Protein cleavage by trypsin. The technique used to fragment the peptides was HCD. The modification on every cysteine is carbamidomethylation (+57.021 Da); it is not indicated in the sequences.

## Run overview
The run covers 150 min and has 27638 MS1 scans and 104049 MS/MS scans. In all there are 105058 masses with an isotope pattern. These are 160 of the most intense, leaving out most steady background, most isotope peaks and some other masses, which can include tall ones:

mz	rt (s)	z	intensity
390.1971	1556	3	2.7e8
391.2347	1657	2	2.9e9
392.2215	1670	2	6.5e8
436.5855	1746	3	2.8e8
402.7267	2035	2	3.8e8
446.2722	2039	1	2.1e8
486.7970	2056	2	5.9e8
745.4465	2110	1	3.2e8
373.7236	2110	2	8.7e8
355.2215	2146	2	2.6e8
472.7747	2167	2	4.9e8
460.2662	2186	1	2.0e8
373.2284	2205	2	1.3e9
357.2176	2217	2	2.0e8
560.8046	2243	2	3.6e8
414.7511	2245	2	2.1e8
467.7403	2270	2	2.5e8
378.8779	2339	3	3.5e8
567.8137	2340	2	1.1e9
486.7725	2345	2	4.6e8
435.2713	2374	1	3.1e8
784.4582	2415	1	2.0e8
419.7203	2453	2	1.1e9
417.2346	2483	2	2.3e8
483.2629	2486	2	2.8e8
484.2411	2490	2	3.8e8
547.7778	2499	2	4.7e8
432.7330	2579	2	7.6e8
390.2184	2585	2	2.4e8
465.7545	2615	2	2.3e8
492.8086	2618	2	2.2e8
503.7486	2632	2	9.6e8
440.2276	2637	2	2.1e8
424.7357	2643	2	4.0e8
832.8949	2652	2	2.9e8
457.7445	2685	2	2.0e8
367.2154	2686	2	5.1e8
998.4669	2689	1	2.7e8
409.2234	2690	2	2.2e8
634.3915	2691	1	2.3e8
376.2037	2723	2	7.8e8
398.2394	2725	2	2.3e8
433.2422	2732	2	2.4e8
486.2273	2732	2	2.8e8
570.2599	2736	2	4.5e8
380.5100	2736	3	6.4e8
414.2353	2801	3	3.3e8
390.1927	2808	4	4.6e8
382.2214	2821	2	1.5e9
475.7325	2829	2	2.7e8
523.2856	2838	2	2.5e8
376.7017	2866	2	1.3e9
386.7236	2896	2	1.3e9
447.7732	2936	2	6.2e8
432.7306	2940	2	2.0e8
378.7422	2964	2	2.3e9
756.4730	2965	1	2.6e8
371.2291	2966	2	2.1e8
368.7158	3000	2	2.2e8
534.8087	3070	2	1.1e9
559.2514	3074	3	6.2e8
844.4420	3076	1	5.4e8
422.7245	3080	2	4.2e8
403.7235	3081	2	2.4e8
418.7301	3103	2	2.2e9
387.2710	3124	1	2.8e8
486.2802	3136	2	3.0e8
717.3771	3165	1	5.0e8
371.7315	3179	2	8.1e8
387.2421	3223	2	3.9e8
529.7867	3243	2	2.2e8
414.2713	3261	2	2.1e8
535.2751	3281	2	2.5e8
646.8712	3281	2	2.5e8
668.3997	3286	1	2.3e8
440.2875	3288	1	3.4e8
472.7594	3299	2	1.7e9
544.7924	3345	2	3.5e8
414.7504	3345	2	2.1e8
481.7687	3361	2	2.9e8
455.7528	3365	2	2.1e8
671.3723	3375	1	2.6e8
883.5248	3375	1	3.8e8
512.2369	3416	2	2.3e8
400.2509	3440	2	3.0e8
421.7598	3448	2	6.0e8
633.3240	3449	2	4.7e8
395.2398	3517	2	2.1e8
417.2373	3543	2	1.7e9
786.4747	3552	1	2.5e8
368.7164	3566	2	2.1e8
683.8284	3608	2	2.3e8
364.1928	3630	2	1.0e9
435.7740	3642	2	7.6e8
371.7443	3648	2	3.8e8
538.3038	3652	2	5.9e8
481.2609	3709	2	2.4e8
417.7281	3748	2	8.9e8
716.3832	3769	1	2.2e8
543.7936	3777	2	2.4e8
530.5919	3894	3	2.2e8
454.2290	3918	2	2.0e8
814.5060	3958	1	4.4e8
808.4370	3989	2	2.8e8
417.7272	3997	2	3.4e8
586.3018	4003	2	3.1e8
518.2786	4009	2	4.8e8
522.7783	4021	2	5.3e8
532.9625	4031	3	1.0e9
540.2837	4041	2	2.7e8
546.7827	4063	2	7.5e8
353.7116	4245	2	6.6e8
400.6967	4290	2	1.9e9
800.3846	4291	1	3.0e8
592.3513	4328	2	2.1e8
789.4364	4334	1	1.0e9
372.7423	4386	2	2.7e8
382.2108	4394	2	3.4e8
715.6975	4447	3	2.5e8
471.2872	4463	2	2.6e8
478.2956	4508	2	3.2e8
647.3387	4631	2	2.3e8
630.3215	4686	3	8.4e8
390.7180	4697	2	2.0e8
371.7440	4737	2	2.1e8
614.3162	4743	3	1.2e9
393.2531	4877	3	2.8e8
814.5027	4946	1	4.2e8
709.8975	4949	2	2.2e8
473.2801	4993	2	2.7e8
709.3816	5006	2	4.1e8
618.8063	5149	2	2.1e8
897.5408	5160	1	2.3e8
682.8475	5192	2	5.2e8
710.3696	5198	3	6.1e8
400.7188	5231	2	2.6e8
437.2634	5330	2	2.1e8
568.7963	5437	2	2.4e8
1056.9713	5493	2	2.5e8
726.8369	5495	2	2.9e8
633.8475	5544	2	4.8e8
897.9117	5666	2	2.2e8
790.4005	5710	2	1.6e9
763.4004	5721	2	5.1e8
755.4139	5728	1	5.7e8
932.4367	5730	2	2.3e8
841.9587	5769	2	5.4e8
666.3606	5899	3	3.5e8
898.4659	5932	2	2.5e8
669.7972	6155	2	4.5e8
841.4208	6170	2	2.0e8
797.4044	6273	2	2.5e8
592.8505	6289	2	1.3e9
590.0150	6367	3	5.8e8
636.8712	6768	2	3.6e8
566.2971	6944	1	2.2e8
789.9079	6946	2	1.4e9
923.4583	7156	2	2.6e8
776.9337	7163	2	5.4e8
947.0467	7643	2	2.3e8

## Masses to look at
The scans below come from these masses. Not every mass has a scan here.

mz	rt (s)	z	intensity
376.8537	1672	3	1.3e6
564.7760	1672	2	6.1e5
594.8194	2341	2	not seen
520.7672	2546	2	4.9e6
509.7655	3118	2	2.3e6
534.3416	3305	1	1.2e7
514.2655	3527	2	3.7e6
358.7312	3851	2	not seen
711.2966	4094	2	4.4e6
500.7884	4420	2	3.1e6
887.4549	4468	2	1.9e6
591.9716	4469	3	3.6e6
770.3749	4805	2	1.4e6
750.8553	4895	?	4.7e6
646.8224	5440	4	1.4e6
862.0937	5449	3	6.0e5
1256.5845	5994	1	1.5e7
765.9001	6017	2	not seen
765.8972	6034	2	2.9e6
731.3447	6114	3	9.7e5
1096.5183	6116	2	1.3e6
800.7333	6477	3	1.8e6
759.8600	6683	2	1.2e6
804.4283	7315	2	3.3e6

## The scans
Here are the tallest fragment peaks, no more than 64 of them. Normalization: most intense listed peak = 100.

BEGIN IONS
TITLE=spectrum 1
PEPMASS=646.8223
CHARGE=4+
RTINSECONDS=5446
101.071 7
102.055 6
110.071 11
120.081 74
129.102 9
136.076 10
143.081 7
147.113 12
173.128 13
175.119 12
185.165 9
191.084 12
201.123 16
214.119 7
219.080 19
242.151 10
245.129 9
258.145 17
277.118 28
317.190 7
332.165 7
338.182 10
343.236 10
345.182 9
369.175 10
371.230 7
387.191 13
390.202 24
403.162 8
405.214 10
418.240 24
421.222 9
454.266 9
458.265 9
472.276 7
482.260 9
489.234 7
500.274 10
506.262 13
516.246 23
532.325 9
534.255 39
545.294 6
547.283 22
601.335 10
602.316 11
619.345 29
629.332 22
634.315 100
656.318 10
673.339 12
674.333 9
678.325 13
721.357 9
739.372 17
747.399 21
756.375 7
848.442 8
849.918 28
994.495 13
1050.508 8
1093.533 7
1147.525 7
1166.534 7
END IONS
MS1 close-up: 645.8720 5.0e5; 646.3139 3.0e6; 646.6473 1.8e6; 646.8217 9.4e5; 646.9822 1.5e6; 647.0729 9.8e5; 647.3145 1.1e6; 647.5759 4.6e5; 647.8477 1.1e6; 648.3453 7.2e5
Identified fragments:
147.113  y1 +K
678.325  y11++
849.918  y14++ +PFV
201.123  b2 +LS
338.182  b3 +H
739.372  b7
129.102  y1-H2O
458.265  y4-NH3
721.357  b7-H2O
173.128  a2
101.071  Imm-Q
102.055  Imm-E
110.071  Imm-H
120.081  Imm-F
Proposed sequence: LSHLSSNFPFVHENEEELQSLK - highly likely

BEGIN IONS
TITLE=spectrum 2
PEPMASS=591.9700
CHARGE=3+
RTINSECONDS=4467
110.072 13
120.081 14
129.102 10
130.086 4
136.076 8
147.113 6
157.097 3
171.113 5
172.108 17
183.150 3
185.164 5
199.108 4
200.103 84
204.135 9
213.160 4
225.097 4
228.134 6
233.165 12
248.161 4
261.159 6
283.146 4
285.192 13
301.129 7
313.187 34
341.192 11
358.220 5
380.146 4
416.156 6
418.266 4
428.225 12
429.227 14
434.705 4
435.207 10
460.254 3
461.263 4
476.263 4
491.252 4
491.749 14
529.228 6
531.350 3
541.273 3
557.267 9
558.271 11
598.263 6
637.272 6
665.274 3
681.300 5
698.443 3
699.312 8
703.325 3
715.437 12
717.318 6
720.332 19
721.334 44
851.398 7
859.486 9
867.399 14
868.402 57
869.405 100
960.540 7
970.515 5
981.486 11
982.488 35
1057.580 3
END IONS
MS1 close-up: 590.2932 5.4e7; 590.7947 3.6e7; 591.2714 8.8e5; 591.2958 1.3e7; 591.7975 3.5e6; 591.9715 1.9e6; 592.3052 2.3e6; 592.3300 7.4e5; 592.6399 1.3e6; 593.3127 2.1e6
Identified fragments:
147.113  y1 +K
248.161  y2 +T
418.266  y4 +GI
531.350  y5 +I
715.437  y7 +PS
358.220  y7++
859.486  y9 +GS
960.540  y10 +T
1057.580  y11 +P
301.129  b2 +HY
416.156  b3 +D
717.318  b6 +IST
129.102  y1-H2O
130.086  y1-NH3
598.263  b5-H2O
699.312  b6-H2O
110.072  Imm-H
136.076  Imm-Y
Proposed sequence: HYDISTPTGSPSIGITK - highly likely

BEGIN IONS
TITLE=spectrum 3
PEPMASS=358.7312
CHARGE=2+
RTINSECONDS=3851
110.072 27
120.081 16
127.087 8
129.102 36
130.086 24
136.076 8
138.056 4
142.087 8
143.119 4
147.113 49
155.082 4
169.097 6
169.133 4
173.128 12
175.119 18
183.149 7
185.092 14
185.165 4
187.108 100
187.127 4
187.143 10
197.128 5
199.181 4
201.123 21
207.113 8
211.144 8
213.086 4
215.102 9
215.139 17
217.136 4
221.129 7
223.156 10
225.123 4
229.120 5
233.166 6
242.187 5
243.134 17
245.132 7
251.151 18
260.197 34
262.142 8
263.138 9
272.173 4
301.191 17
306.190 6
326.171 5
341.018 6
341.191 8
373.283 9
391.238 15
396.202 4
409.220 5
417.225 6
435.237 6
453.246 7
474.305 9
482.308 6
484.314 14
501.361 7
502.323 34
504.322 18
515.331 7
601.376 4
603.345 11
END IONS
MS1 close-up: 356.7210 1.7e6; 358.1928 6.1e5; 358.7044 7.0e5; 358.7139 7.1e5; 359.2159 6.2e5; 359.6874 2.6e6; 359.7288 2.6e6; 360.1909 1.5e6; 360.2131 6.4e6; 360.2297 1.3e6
Identified fragments: no ion series assigned
Proposed sequence: not identified

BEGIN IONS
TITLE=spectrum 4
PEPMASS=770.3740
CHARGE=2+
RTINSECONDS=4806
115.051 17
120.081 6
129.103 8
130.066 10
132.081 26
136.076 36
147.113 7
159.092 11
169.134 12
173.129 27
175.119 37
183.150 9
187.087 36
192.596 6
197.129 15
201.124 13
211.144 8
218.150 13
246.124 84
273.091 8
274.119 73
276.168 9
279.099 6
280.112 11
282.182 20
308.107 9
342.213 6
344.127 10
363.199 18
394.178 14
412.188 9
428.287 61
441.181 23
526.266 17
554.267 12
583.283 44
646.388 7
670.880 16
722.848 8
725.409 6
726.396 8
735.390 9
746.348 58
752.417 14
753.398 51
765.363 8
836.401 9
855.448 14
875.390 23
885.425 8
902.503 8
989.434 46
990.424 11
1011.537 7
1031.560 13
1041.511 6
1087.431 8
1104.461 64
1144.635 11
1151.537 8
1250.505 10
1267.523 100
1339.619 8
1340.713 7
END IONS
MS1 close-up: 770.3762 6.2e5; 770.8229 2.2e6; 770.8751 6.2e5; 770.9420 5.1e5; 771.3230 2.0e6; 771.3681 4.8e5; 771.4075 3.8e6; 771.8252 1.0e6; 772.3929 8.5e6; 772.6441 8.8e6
Identified fragments:
147.113  y1 +K
765.363  y7
836.401  y8 +A
1151.537  y11 +SDL
1339.619  y13 +ST
201.124  b2 +SL
129.103  y1-H2O
173.129  a2
Proposed sequence: SLSTSDLASLDDTSK - about even

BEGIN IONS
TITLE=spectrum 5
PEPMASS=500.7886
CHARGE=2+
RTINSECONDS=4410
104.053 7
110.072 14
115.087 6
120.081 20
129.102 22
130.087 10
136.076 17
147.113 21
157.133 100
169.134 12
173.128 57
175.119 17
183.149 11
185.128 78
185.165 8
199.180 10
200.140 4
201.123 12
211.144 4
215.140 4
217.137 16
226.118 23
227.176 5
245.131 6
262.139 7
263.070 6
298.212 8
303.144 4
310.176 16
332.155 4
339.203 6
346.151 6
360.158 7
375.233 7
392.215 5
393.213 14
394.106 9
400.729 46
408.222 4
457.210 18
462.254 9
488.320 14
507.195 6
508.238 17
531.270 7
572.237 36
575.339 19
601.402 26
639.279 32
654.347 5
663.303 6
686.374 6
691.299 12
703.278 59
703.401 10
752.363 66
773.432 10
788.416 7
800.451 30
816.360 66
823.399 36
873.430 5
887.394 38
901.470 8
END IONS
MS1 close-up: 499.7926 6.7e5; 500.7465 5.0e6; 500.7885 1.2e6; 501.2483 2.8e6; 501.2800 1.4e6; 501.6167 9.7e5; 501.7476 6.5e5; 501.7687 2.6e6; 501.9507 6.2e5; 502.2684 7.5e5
Identified fragments:
147.113  y1 +K
262.139  y2 +D
462.254  y4 +SI
575.339  y5 +I
703.401  y6 +Q
800.451  y7 +P
400.729  y7++
201.123  b2 +SL
129.102  y1-H2O
130.087  y1-NH3
686.374  y6-NH3
392.215  y7-NH3++
408.222  b4-H2O
173.128  a2
339.203  LPQ internal
654.347  PQISID internal
Proposed sequence: SLPQISIDK - almost certain

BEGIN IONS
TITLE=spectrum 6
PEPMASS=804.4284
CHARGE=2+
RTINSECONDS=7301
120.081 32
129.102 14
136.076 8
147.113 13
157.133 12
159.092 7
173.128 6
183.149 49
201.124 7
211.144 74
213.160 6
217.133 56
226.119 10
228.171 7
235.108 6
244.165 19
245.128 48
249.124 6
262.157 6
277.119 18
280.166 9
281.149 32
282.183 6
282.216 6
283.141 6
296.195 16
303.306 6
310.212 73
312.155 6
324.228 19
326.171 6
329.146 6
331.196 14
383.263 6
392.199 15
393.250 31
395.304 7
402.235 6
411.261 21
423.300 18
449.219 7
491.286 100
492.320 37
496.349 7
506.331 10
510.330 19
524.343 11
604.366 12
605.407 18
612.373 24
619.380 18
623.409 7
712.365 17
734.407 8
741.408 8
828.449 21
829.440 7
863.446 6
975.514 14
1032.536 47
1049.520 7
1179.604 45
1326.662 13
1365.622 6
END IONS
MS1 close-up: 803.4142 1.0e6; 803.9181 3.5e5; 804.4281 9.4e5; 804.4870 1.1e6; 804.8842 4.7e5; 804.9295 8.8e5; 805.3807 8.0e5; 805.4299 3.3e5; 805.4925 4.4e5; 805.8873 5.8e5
Identified fragments:
147.113  y1 +K
244.165  y2 +P
331.196  y3 +S
402.235  y4 +A
612.373  y6 +PI
741.408  y7 +E
828.449  y8 +S
975.514  y9 +F
1032.536  y10 +G
1179.604  y11 +F
1326.662  y12 +F
712.365  y13++ +P
282.183  b3 +ALP
129.102  y1-H2O
157.133  a2
392.199  PFF internal
449.219  PFFG internal
120.081  Imm-F
Proposed sequence: ALPFFGFSEPIASPK - almost certain

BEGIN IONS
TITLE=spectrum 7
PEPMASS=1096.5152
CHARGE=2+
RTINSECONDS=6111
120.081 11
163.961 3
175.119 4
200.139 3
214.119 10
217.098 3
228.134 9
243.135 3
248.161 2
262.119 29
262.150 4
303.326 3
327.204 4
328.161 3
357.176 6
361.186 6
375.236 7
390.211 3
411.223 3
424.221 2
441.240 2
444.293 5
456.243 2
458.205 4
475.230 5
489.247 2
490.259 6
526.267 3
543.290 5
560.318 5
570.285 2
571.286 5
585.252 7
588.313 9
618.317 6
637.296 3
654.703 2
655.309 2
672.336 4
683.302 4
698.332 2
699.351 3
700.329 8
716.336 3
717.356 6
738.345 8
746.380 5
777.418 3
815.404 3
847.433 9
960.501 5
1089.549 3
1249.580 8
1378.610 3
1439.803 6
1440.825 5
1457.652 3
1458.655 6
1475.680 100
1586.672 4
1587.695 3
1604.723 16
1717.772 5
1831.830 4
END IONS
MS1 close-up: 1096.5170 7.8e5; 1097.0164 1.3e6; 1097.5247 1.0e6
Identified fragments:
175.119  y1 +R
262.150  y2 +S
375.236  y3 +L
490.259  y4 +D
618.317  y5 +Q
746.380  y6 +Q
847.433  y7 +T
960.501  y8 +L
1089.549  y9 +E
1249.580  y10 +C
1378.610  y11 +E
1475.680  y12 +P
738.345  y12++
1604.723  y13 +E
1717.772  y14 +L
1831.830  y15 +N
262.119  b2 +FN
361.186  b3 +V
475.230  b4 +N
588.313  b5 +L
717.356  b6 +E
1457.652  y12-H2O
1458.655  y12-NH3
1587.695  y13-NH3
458.205  b4-NH3
571.286  b5-NH3
699.351  b6-H2O
700.329  b6-NH3
560.318  a5
200.139  NL-CO internal
214.119  NV internal
228.134  NL internal
243.135  LE internal
327.204  VNL internal
328.161  NVN internal
357.176  NLE internal
456.243  VNLE internal
120.081  Imm-F
Proposed sequence: FNVNLEPECELTQQDLSR - almost certain

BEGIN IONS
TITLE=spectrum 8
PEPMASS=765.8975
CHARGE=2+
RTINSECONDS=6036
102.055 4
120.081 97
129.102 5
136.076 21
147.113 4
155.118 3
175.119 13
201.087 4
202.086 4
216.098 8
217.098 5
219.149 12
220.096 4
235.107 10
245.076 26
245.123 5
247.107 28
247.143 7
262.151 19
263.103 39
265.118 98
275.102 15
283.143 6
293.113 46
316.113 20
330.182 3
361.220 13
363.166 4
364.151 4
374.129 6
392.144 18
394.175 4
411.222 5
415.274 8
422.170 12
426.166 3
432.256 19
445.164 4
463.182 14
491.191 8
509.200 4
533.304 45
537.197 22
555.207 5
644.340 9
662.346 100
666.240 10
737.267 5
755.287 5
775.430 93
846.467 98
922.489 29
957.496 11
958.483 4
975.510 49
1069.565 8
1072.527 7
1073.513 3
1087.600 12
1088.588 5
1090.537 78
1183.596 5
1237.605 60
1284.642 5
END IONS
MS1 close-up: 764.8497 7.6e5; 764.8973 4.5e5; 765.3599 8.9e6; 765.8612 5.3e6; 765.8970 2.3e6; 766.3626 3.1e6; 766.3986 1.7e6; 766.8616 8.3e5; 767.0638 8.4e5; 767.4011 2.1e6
Identified fragments:
147.113  y1 +K
411.222  y3 +TY
922.489  y8
1069.565  y9 +F
1183.596  y10 +N
1284.642  y11 +T
247.143  b2 +VF
129.102  y1-H2O
330.182  b3-H2O
219.149  a2
120.081  Imm-F
136.076  Imm-Y
Proposed sequence: VFTNFPDVTVTYK - more likely than not

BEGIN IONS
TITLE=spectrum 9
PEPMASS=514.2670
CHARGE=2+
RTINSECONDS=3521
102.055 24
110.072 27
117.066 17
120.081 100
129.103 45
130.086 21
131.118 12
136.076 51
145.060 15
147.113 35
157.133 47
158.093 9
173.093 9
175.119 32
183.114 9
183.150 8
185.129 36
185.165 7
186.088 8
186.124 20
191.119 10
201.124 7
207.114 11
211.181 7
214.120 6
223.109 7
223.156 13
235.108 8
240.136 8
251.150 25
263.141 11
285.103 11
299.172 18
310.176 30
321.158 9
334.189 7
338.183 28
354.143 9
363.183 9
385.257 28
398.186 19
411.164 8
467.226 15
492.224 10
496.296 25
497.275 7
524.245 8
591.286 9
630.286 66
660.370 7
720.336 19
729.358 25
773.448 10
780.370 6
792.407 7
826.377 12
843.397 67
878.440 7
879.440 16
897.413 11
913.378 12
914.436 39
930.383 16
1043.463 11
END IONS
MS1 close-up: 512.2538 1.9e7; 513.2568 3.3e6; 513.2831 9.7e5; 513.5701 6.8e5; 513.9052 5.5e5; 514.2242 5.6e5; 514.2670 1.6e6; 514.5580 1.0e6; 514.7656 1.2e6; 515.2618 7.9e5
Identified fragments:
175.119  y1 +R
338.183  y2 +Y
467.226  y3 +E
630.286  y4 +Y
729.358  y5 +V
843.397  y6 +N
914.436  y7 +A
185.129  b2 +LA
299.172  b3 +N
158.093  y1-NH3
321.158  y2-NH3
826.377  y6-NH3
897.413  y7-NH3
157.133  a2
102.055  Imm-E
136.076  Imm-Y
Proposed sequence: LANVYEYR - almost certain

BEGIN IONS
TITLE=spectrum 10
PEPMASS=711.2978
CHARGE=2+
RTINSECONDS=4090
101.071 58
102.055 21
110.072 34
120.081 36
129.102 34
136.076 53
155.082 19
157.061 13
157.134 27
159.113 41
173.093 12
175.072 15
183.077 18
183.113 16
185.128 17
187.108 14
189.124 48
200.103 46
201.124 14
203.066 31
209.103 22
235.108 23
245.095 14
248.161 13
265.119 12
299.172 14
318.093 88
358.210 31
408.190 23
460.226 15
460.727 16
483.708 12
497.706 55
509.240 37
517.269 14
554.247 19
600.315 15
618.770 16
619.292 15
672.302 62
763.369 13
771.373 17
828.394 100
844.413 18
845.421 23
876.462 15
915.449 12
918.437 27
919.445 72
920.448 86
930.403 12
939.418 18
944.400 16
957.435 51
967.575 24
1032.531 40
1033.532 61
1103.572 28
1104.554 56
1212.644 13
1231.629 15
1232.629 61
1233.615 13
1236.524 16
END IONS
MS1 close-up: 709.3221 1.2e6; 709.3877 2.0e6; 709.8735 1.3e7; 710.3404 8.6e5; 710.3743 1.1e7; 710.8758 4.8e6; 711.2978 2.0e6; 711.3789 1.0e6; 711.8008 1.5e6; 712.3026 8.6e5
Identified fragments:
248.161  y2 +TK
408.190  y3 +C
509.240  y4 +T
672.302  y5 +Y
771.373  y6 +V
828.394  y7 +G
957.435  y8 +E
203.066  b2 +SD
318.093  b3 +D
129.102  y1-H2O
939.418  y8-H2O
175.072  a2
102.055  Imm-E
120.081  Imm-F
136.076  Imm-Y
Proposed sequence: SDDFEGVYTCTK - almost certain

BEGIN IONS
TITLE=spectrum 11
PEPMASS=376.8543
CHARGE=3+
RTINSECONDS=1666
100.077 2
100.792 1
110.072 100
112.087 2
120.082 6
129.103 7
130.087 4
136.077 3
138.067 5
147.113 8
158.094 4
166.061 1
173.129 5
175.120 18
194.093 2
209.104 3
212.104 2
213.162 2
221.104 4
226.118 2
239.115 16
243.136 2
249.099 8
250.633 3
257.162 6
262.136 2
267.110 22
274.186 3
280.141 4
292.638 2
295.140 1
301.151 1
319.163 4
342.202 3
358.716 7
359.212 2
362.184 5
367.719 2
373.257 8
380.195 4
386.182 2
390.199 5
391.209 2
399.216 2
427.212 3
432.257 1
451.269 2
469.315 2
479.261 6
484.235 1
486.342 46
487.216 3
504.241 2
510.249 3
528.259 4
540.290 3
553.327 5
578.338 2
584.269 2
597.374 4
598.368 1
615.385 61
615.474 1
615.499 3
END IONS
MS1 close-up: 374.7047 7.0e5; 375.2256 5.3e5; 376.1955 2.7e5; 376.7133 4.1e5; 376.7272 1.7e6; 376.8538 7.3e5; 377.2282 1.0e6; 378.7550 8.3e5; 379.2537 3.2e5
Identified fragments:
147.113  y1 +K
262.136  y2 +D
319.163  y3 +G
390.199  y4 +A
504.241  y5 +N
301.151  y6++ +P
280.141  b3 +AAH
427.212  b4 +F
528.259  b5 +T
129.103  y1-H2O
130.087  y1-NH3
487.216  y5-NH3
584.269  y6-NH3
292.638  y6-NH3++
510.249  b5-H2O
399.216  a4
386.182  HFT internal
110.072  Imm-H
120.082  Imm-F
Proposed sequence: AAHFTPNAGDK - almost certain

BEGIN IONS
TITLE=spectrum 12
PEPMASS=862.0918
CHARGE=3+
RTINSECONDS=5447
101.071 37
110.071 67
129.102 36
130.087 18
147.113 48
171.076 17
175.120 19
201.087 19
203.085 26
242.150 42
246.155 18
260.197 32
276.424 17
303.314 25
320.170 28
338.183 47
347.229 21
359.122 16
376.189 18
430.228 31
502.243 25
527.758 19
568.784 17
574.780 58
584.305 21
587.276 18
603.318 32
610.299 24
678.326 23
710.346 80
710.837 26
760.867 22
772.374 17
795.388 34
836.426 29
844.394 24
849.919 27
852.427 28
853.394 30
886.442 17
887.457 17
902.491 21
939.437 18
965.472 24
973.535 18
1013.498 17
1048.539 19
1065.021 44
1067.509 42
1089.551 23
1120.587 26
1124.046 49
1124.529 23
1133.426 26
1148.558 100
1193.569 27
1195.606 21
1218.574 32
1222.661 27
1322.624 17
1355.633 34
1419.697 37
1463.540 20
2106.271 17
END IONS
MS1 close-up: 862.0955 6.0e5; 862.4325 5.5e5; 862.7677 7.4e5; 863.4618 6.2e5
The same neutral mass as scan 1, at another charge and at about the same time. Shared peaks include that scan's b3, y1, y11++ and y14++.
Identified fragments:
147.113  y1 +K
260.197  y2 +L
347.229  y3 +S
1089.551  y9
1355.633  y11 +HE
678.326  y11++
849.919  y14++ +PFV
1067.509  y18++
1124.046  y19++ +L
795.388  y20+++ +H
338.183  b3 +LSH
886.442  b8
129.102  y1-H2O
130.087  y1-NH3
320.170  b3-H2O
610.299  PFVHE internal
101.071  Imm-Q
110.071  Imm-H
Proposed sequence: LSHLSSNFPFVHENEEELQSLK - highly likely

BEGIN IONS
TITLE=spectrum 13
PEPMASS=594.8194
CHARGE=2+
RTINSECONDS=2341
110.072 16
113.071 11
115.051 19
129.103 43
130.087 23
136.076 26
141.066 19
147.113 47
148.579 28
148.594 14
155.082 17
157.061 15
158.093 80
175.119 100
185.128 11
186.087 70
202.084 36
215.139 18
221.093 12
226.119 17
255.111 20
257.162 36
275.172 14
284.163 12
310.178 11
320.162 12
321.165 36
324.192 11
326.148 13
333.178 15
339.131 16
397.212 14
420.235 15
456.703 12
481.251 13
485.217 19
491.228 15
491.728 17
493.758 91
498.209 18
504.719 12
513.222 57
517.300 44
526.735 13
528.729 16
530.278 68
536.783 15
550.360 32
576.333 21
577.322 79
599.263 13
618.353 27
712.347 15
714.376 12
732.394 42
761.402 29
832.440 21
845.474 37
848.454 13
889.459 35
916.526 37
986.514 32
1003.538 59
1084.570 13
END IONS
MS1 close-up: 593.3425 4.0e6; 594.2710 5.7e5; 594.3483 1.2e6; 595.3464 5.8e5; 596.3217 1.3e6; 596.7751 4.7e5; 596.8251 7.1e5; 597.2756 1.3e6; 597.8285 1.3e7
Identified fragments:
147.113  y1 +K
517.300  y5
618.353  y6 +T
732.394  y7 +N
845.474  y8 +L
916.526  y9 +A
1003.538  y10 +S
186.087  b2 +NA
129.103  y1-H2O
130.087  y1-NH3
714.376  y7-H2O
986.514  y10-NH3
493.758  y10-NH3++
255.111  b3-H2O
326.148  b4-H2O
158.093  a2
Proposed sequence: NASALNTPATTK - highly likely

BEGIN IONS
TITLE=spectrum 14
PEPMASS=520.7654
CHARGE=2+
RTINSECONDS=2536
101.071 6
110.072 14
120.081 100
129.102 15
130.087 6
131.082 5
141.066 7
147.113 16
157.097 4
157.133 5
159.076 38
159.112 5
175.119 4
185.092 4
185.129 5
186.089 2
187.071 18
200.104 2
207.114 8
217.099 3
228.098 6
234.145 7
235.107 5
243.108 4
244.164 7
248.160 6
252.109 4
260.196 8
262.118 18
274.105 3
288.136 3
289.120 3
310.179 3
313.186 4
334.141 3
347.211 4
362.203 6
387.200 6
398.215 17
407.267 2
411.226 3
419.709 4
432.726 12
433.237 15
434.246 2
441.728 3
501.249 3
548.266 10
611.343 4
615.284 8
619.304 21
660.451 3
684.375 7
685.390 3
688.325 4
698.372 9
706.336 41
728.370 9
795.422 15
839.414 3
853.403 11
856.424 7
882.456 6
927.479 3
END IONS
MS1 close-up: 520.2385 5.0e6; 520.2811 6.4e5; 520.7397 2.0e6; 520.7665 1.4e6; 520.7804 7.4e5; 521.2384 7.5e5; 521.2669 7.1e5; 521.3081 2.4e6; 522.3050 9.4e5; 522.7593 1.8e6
Identified fragments:
147.113  y1 +K
310.179  y2 +Y
411.226  y3 +T
611.343  y5 +SL
698.372  y6 +S
795.422  y7 +P
398.215  y7++
882.456  y8 +S
441.728  y8++
159.076  b2 +AS
129.102  y1-H2O
130.087  y1-NH3
432.726  y8-H2O++
141.066  b2-H2O
228.098  b3-H2O
131.082  a2
Proposed sequence: ASSPSSLTYK - almost certain

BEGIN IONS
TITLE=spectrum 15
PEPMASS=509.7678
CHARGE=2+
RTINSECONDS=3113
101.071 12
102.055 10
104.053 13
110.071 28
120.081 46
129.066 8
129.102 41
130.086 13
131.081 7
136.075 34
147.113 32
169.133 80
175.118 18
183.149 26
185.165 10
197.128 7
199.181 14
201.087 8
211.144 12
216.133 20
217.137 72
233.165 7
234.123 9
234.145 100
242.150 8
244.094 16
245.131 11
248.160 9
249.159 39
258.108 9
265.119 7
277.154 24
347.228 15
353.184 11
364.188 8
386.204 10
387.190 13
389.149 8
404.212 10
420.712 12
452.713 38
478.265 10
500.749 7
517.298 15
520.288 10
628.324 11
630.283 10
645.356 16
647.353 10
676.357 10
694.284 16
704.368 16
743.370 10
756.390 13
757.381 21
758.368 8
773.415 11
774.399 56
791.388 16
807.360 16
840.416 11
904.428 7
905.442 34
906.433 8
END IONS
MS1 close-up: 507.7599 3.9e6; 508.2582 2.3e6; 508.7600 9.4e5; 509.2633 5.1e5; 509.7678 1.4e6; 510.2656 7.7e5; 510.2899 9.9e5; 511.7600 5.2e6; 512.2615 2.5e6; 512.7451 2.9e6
Identified fragments:
147.113  y1 +K
404.212  y3 +QE
517.298  y4 +L
645.356  y5 +Q
774.399  y6 +E
905.442  y7 +M
245.131  b2 +LM
743.370  b6
129.102  y1-H2O
130.086  y1-NH3
386.204  y3-H2O
387.190  y3-NH3
628.324  y5-NH3
756.390  y6-H2O
217.137  a2
389.149  MEQ internal
101.071  Imm-Q
102.055  Imm-E
104.053  Imm-M
Proposed sequence: LMEQLQEK - almost certain

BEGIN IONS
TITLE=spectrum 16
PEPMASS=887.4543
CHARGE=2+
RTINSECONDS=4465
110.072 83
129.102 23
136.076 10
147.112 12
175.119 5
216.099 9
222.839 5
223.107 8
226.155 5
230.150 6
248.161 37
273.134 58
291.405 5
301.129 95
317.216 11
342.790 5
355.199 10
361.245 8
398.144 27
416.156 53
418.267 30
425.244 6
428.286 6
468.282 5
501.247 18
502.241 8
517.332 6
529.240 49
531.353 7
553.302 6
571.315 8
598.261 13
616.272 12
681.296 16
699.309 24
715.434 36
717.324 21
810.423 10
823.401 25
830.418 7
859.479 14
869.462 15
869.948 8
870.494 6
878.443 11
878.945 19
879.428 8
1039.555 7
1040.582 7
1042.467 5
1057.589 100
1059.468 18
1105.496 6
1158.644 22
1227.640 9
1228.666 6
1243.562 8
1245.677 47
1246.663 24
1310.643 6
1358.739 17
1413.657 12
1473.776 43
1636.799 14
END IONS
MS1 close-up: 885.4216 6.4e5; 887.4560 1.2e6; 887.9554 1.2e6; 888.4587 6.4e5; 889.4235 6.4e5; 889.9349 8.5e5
The same neutral mass as scan 2, in a different charge state and at about the same time. The peaks in common include scan 2's b6, y1, y2, y4, y5, y7, y9 and y11.
Identified fragments:
147.112  y1 +K
248.161  y2 +T
361.245  y3 +I
418.267  y4 +G
531.353  y5 +I
715.434  y7 +PS
859.479  y9 +GS
1057.589  y11 +PT
1158.644  y12 +T
1245.677  y13 +S
1358.739  y14 +I
1473.776  y15 +D
301.129  b2 +HY
416.156  b3 +D
529.240  b4 +I
616.272  b5 +S
717.324  b6 +T
1059.468  b10
1243.562  b12 +PS
1413.657  b14 +IG
129.102  y1-H2O
230.150  y2-H2O
571.315  y12-NH3++
1227.640  y13-H2O
810.423  y16-NH3++
398.144  b3-H2O
598.261  b5-H2O
699.309  b6-H2O
273.134  a2
501.247  a4
878.443  precursor-H2O++
878.945  precursor-NH3++
355.199  PSIG internal
468.282  PSIGI internal
110.072  Imm-H
136.076  Imm-Y
Proposed sequence: HYDISTPTGSPSIGITK - almost certain

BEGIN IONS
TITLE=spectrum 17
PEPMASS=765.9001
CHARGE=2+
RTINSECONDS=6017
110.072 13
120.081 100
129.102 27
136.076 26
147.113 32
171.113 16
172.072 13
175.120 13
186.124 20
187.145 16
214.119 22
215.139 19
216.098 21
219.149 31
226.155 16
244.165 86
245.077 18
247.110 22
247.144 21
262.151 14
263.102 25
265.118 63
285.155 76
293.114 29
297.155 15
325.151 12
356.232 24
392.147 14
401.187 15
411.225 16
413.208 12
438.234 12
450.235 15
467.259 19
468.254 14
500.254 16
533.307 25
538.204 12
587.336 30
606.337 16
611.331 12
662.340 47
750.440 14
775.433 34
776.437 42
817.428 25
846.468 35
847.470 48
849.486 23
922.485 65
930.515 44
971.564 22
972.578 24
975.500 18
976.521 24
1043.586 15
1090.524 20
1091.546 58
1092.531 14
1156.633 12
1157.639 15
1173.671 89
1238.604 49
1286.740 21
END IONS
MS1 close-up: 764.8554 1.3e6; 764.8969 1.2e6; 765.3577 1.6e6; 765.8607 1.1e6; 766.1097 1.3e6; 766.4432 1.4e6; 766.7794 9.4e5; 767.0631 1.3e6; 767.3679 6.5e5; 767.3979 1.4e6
Identified fragments:
147.113  y1 +K
411.225  y3 +TY
922.485  y8
247.144  b2 +VF
129.102  y1-H2O
219.149  a2
120.081  Imm-F
136.076  Imm-Y
Proposed sequence: VFTNFPDVTVTYK - about even

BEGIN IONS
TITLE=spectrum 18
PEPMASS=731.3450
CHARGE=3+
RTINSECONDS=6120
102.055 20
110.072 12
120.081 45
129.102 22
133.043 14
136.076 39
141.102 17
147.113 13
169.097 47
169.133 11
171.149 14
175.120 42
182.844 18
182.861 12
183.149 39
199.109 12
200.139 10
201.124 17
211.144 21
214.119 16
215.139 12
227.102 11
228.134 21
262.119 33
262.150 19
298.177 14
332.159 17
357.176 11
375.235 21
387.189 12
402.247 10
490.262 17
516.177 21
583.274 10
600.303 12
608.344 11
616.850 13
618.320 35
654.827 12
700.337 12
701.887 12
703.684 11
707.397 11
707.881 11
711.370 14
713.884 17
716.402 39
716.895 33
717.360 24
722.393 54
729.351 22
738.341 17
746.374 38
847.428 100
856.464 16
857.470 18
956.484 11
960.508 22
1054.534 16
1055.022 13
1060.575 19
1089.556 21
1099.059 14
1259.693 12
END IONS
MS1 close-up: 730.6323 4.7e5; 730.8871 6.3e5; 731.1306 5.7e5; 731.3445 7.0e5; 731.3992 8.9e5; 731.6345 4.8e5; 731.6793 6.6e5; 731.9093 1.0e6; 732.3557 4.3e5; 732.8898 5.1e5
Same neutral mass as scan 7, at another charge and at about the same time. The peaks in common include scan 7's y3, y4, y5, y6, y7, y8, y9 and y12++.
Identified fragments:
175.120  y1 +R
262.150  y2 +S
375.235  y3 +L
490.262  y4 +D
618.320  y5 +Q
746.374  y6 +Q
847.428  y7 +T
960.508  y8 +L
1089.556  y9 +E
738.341  y12++ +PEC
262.119  b2 +FN
717.360  b6
600.303  y5-H2O
729.351  y6-NH3
700.337  b6-NH3
357.176  NLE internal
516.177  EPEC internal
102.055  Imm-E
120.081  Imm-F
133.043  Imm-C(cam)
Proposed sequence: FNVNLEPECELTQQDLSR - almost certain

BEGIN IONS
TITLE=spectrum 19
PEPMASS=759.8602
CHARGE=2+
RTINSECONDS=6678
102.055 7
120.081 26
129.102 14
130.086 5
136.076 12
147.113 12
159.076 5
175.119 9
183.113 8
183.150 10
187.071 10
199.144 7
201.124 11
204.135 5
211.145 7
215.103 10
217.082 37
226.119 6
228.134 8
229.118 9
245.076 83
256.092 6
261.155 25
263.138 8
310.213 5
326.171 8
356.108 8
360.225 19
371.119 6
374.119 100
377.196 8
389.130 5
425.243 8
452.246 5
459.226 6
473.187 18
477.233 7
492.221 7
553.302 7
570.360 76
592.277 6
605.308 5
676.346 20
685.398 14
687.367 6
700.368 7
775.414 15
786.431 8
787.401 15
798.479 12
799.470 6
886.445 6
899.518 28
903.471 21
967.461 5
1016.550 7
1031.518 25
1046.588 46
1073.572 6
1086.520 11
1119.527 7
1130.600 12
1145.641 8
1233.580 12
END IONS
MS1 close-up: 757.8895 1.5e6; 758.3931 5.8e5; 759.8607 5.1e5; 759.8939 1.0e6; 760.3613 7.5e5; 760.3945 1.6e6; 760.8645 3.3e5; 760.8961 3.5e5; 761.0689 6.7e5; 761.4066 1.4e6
Identified fragments:
147.113  y1 +K
204.135  y2 +G
452.246  y4 +TF
553.302  y5 +T
700.368  y6 +F
787.401  y7 +S
1031.518  y9 +PF
1233.580  y11 +DS
187.071  b2 +AD
129.102  y1-H2O
130.086  y1-NH3
459.226  y8-NH3++
159.076  a2
120.081  Imm-F
Proposed sequence: ADVDSPFSFTTFGK - highly likely
Probable second peptide in the scan: DEEVFTLDPIVNK, charge 2, m/z 759.89; its peaks: b2 245.076, y2 261.155, y3 360.225, b3 374.119, b4 473.187, y5 570.360, y8 899.518, y9 1046.588

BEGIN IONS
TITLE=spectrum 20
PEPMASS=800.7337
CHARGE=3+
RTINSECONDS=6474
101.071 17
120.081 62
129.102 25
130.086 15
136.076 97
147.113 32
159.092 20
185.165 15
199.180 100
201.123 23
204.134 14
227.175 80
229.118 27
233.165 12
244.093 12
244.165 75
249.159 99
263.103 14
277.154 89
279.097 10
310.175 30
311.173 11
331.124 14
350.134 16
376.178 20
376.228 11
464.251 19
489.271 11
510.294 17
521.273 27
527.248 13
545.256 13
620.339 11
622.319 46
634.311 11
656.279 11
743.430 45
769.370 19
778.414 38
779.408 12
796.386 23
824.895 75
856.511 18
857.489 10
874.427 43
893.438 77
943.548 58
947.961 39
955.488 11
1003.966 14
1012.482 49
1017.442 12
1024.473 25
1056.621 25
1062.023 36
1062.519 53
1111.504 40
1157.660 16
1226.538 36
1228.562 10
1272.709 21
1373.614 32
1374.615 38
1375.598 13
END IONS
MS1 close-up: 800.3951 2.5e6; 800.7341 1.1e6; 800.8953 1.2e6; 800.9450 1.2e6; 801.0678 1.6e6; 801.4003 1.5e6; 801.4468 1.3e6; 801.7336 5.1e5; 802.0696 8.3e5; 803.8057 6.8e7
Identified fragments:
147.113  y1 +K
310.175  y2 +Y
510.294  y4 +SL
769.370  y7 +GSD
796.386  y14++
824.895  y15++ +G
874.427  y16++ +V
947.961  y17++ +F
1012.482  y18++ +E
1062.023  y19++ +V
277.154  b2 +YL
376.228  b3 +V
129.102  y1-H2O
130.086  y1-NH3
376.178  y7-H2O++
1003.966  y18-NH3++
249.159  a2
489.271  LVEF internal
120.081  Imm-F
136.076  Imm-Y
1062.519  y19++ M+1
Proposed sequence: YLVEFVGPLDRPEDGSDSLYK as its M+1 isotope - almost certain

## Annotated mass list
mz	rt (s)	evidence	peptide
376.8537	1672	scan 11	AAHFTPNAGDK
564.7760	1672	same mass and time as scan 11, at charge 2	AAHFTPNAGDK
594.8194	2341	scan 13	NASALNTPATTK
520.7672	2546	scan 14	ASSPSSLTYK
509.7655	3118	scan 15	LMEQLQEK
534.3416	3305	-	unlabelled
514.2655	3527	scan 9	LANVYEYR
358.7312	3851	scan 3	unlabelled
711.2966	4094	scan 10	SDDFEGVYTCTK
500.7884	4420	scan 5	SLPQISIDK
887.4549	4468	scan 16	HYDISTPTGSPSIGITK
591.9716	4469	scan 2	HYDISTPTGSPSIGITK
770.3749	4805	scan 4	SLSTSDLASLDDTSK (uncertain)
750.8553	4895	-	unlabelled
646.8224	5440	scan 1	LSHLSSNFPFVHENEEELQSLK
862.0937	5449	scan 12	LSHLSSNFPFVHENEEELQSLK
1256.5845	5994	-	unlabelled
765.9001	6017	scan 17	VFTNFPDVTVTYK (uncertain)
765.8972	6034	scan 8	VFTNFPDVTVTYK (uncertain)
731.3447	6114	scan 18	FNVNLEPECELTQQDLSR
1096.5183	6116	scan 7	FNVNLEPECELTQQDLSR
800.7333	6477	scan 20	YLVEFVGPLDRPEDGSDSLYK as its M+1 isotope
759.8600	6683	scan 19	ADVDSPFSFTTFGK
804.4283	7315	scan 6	ALPFFGFSEPIASPK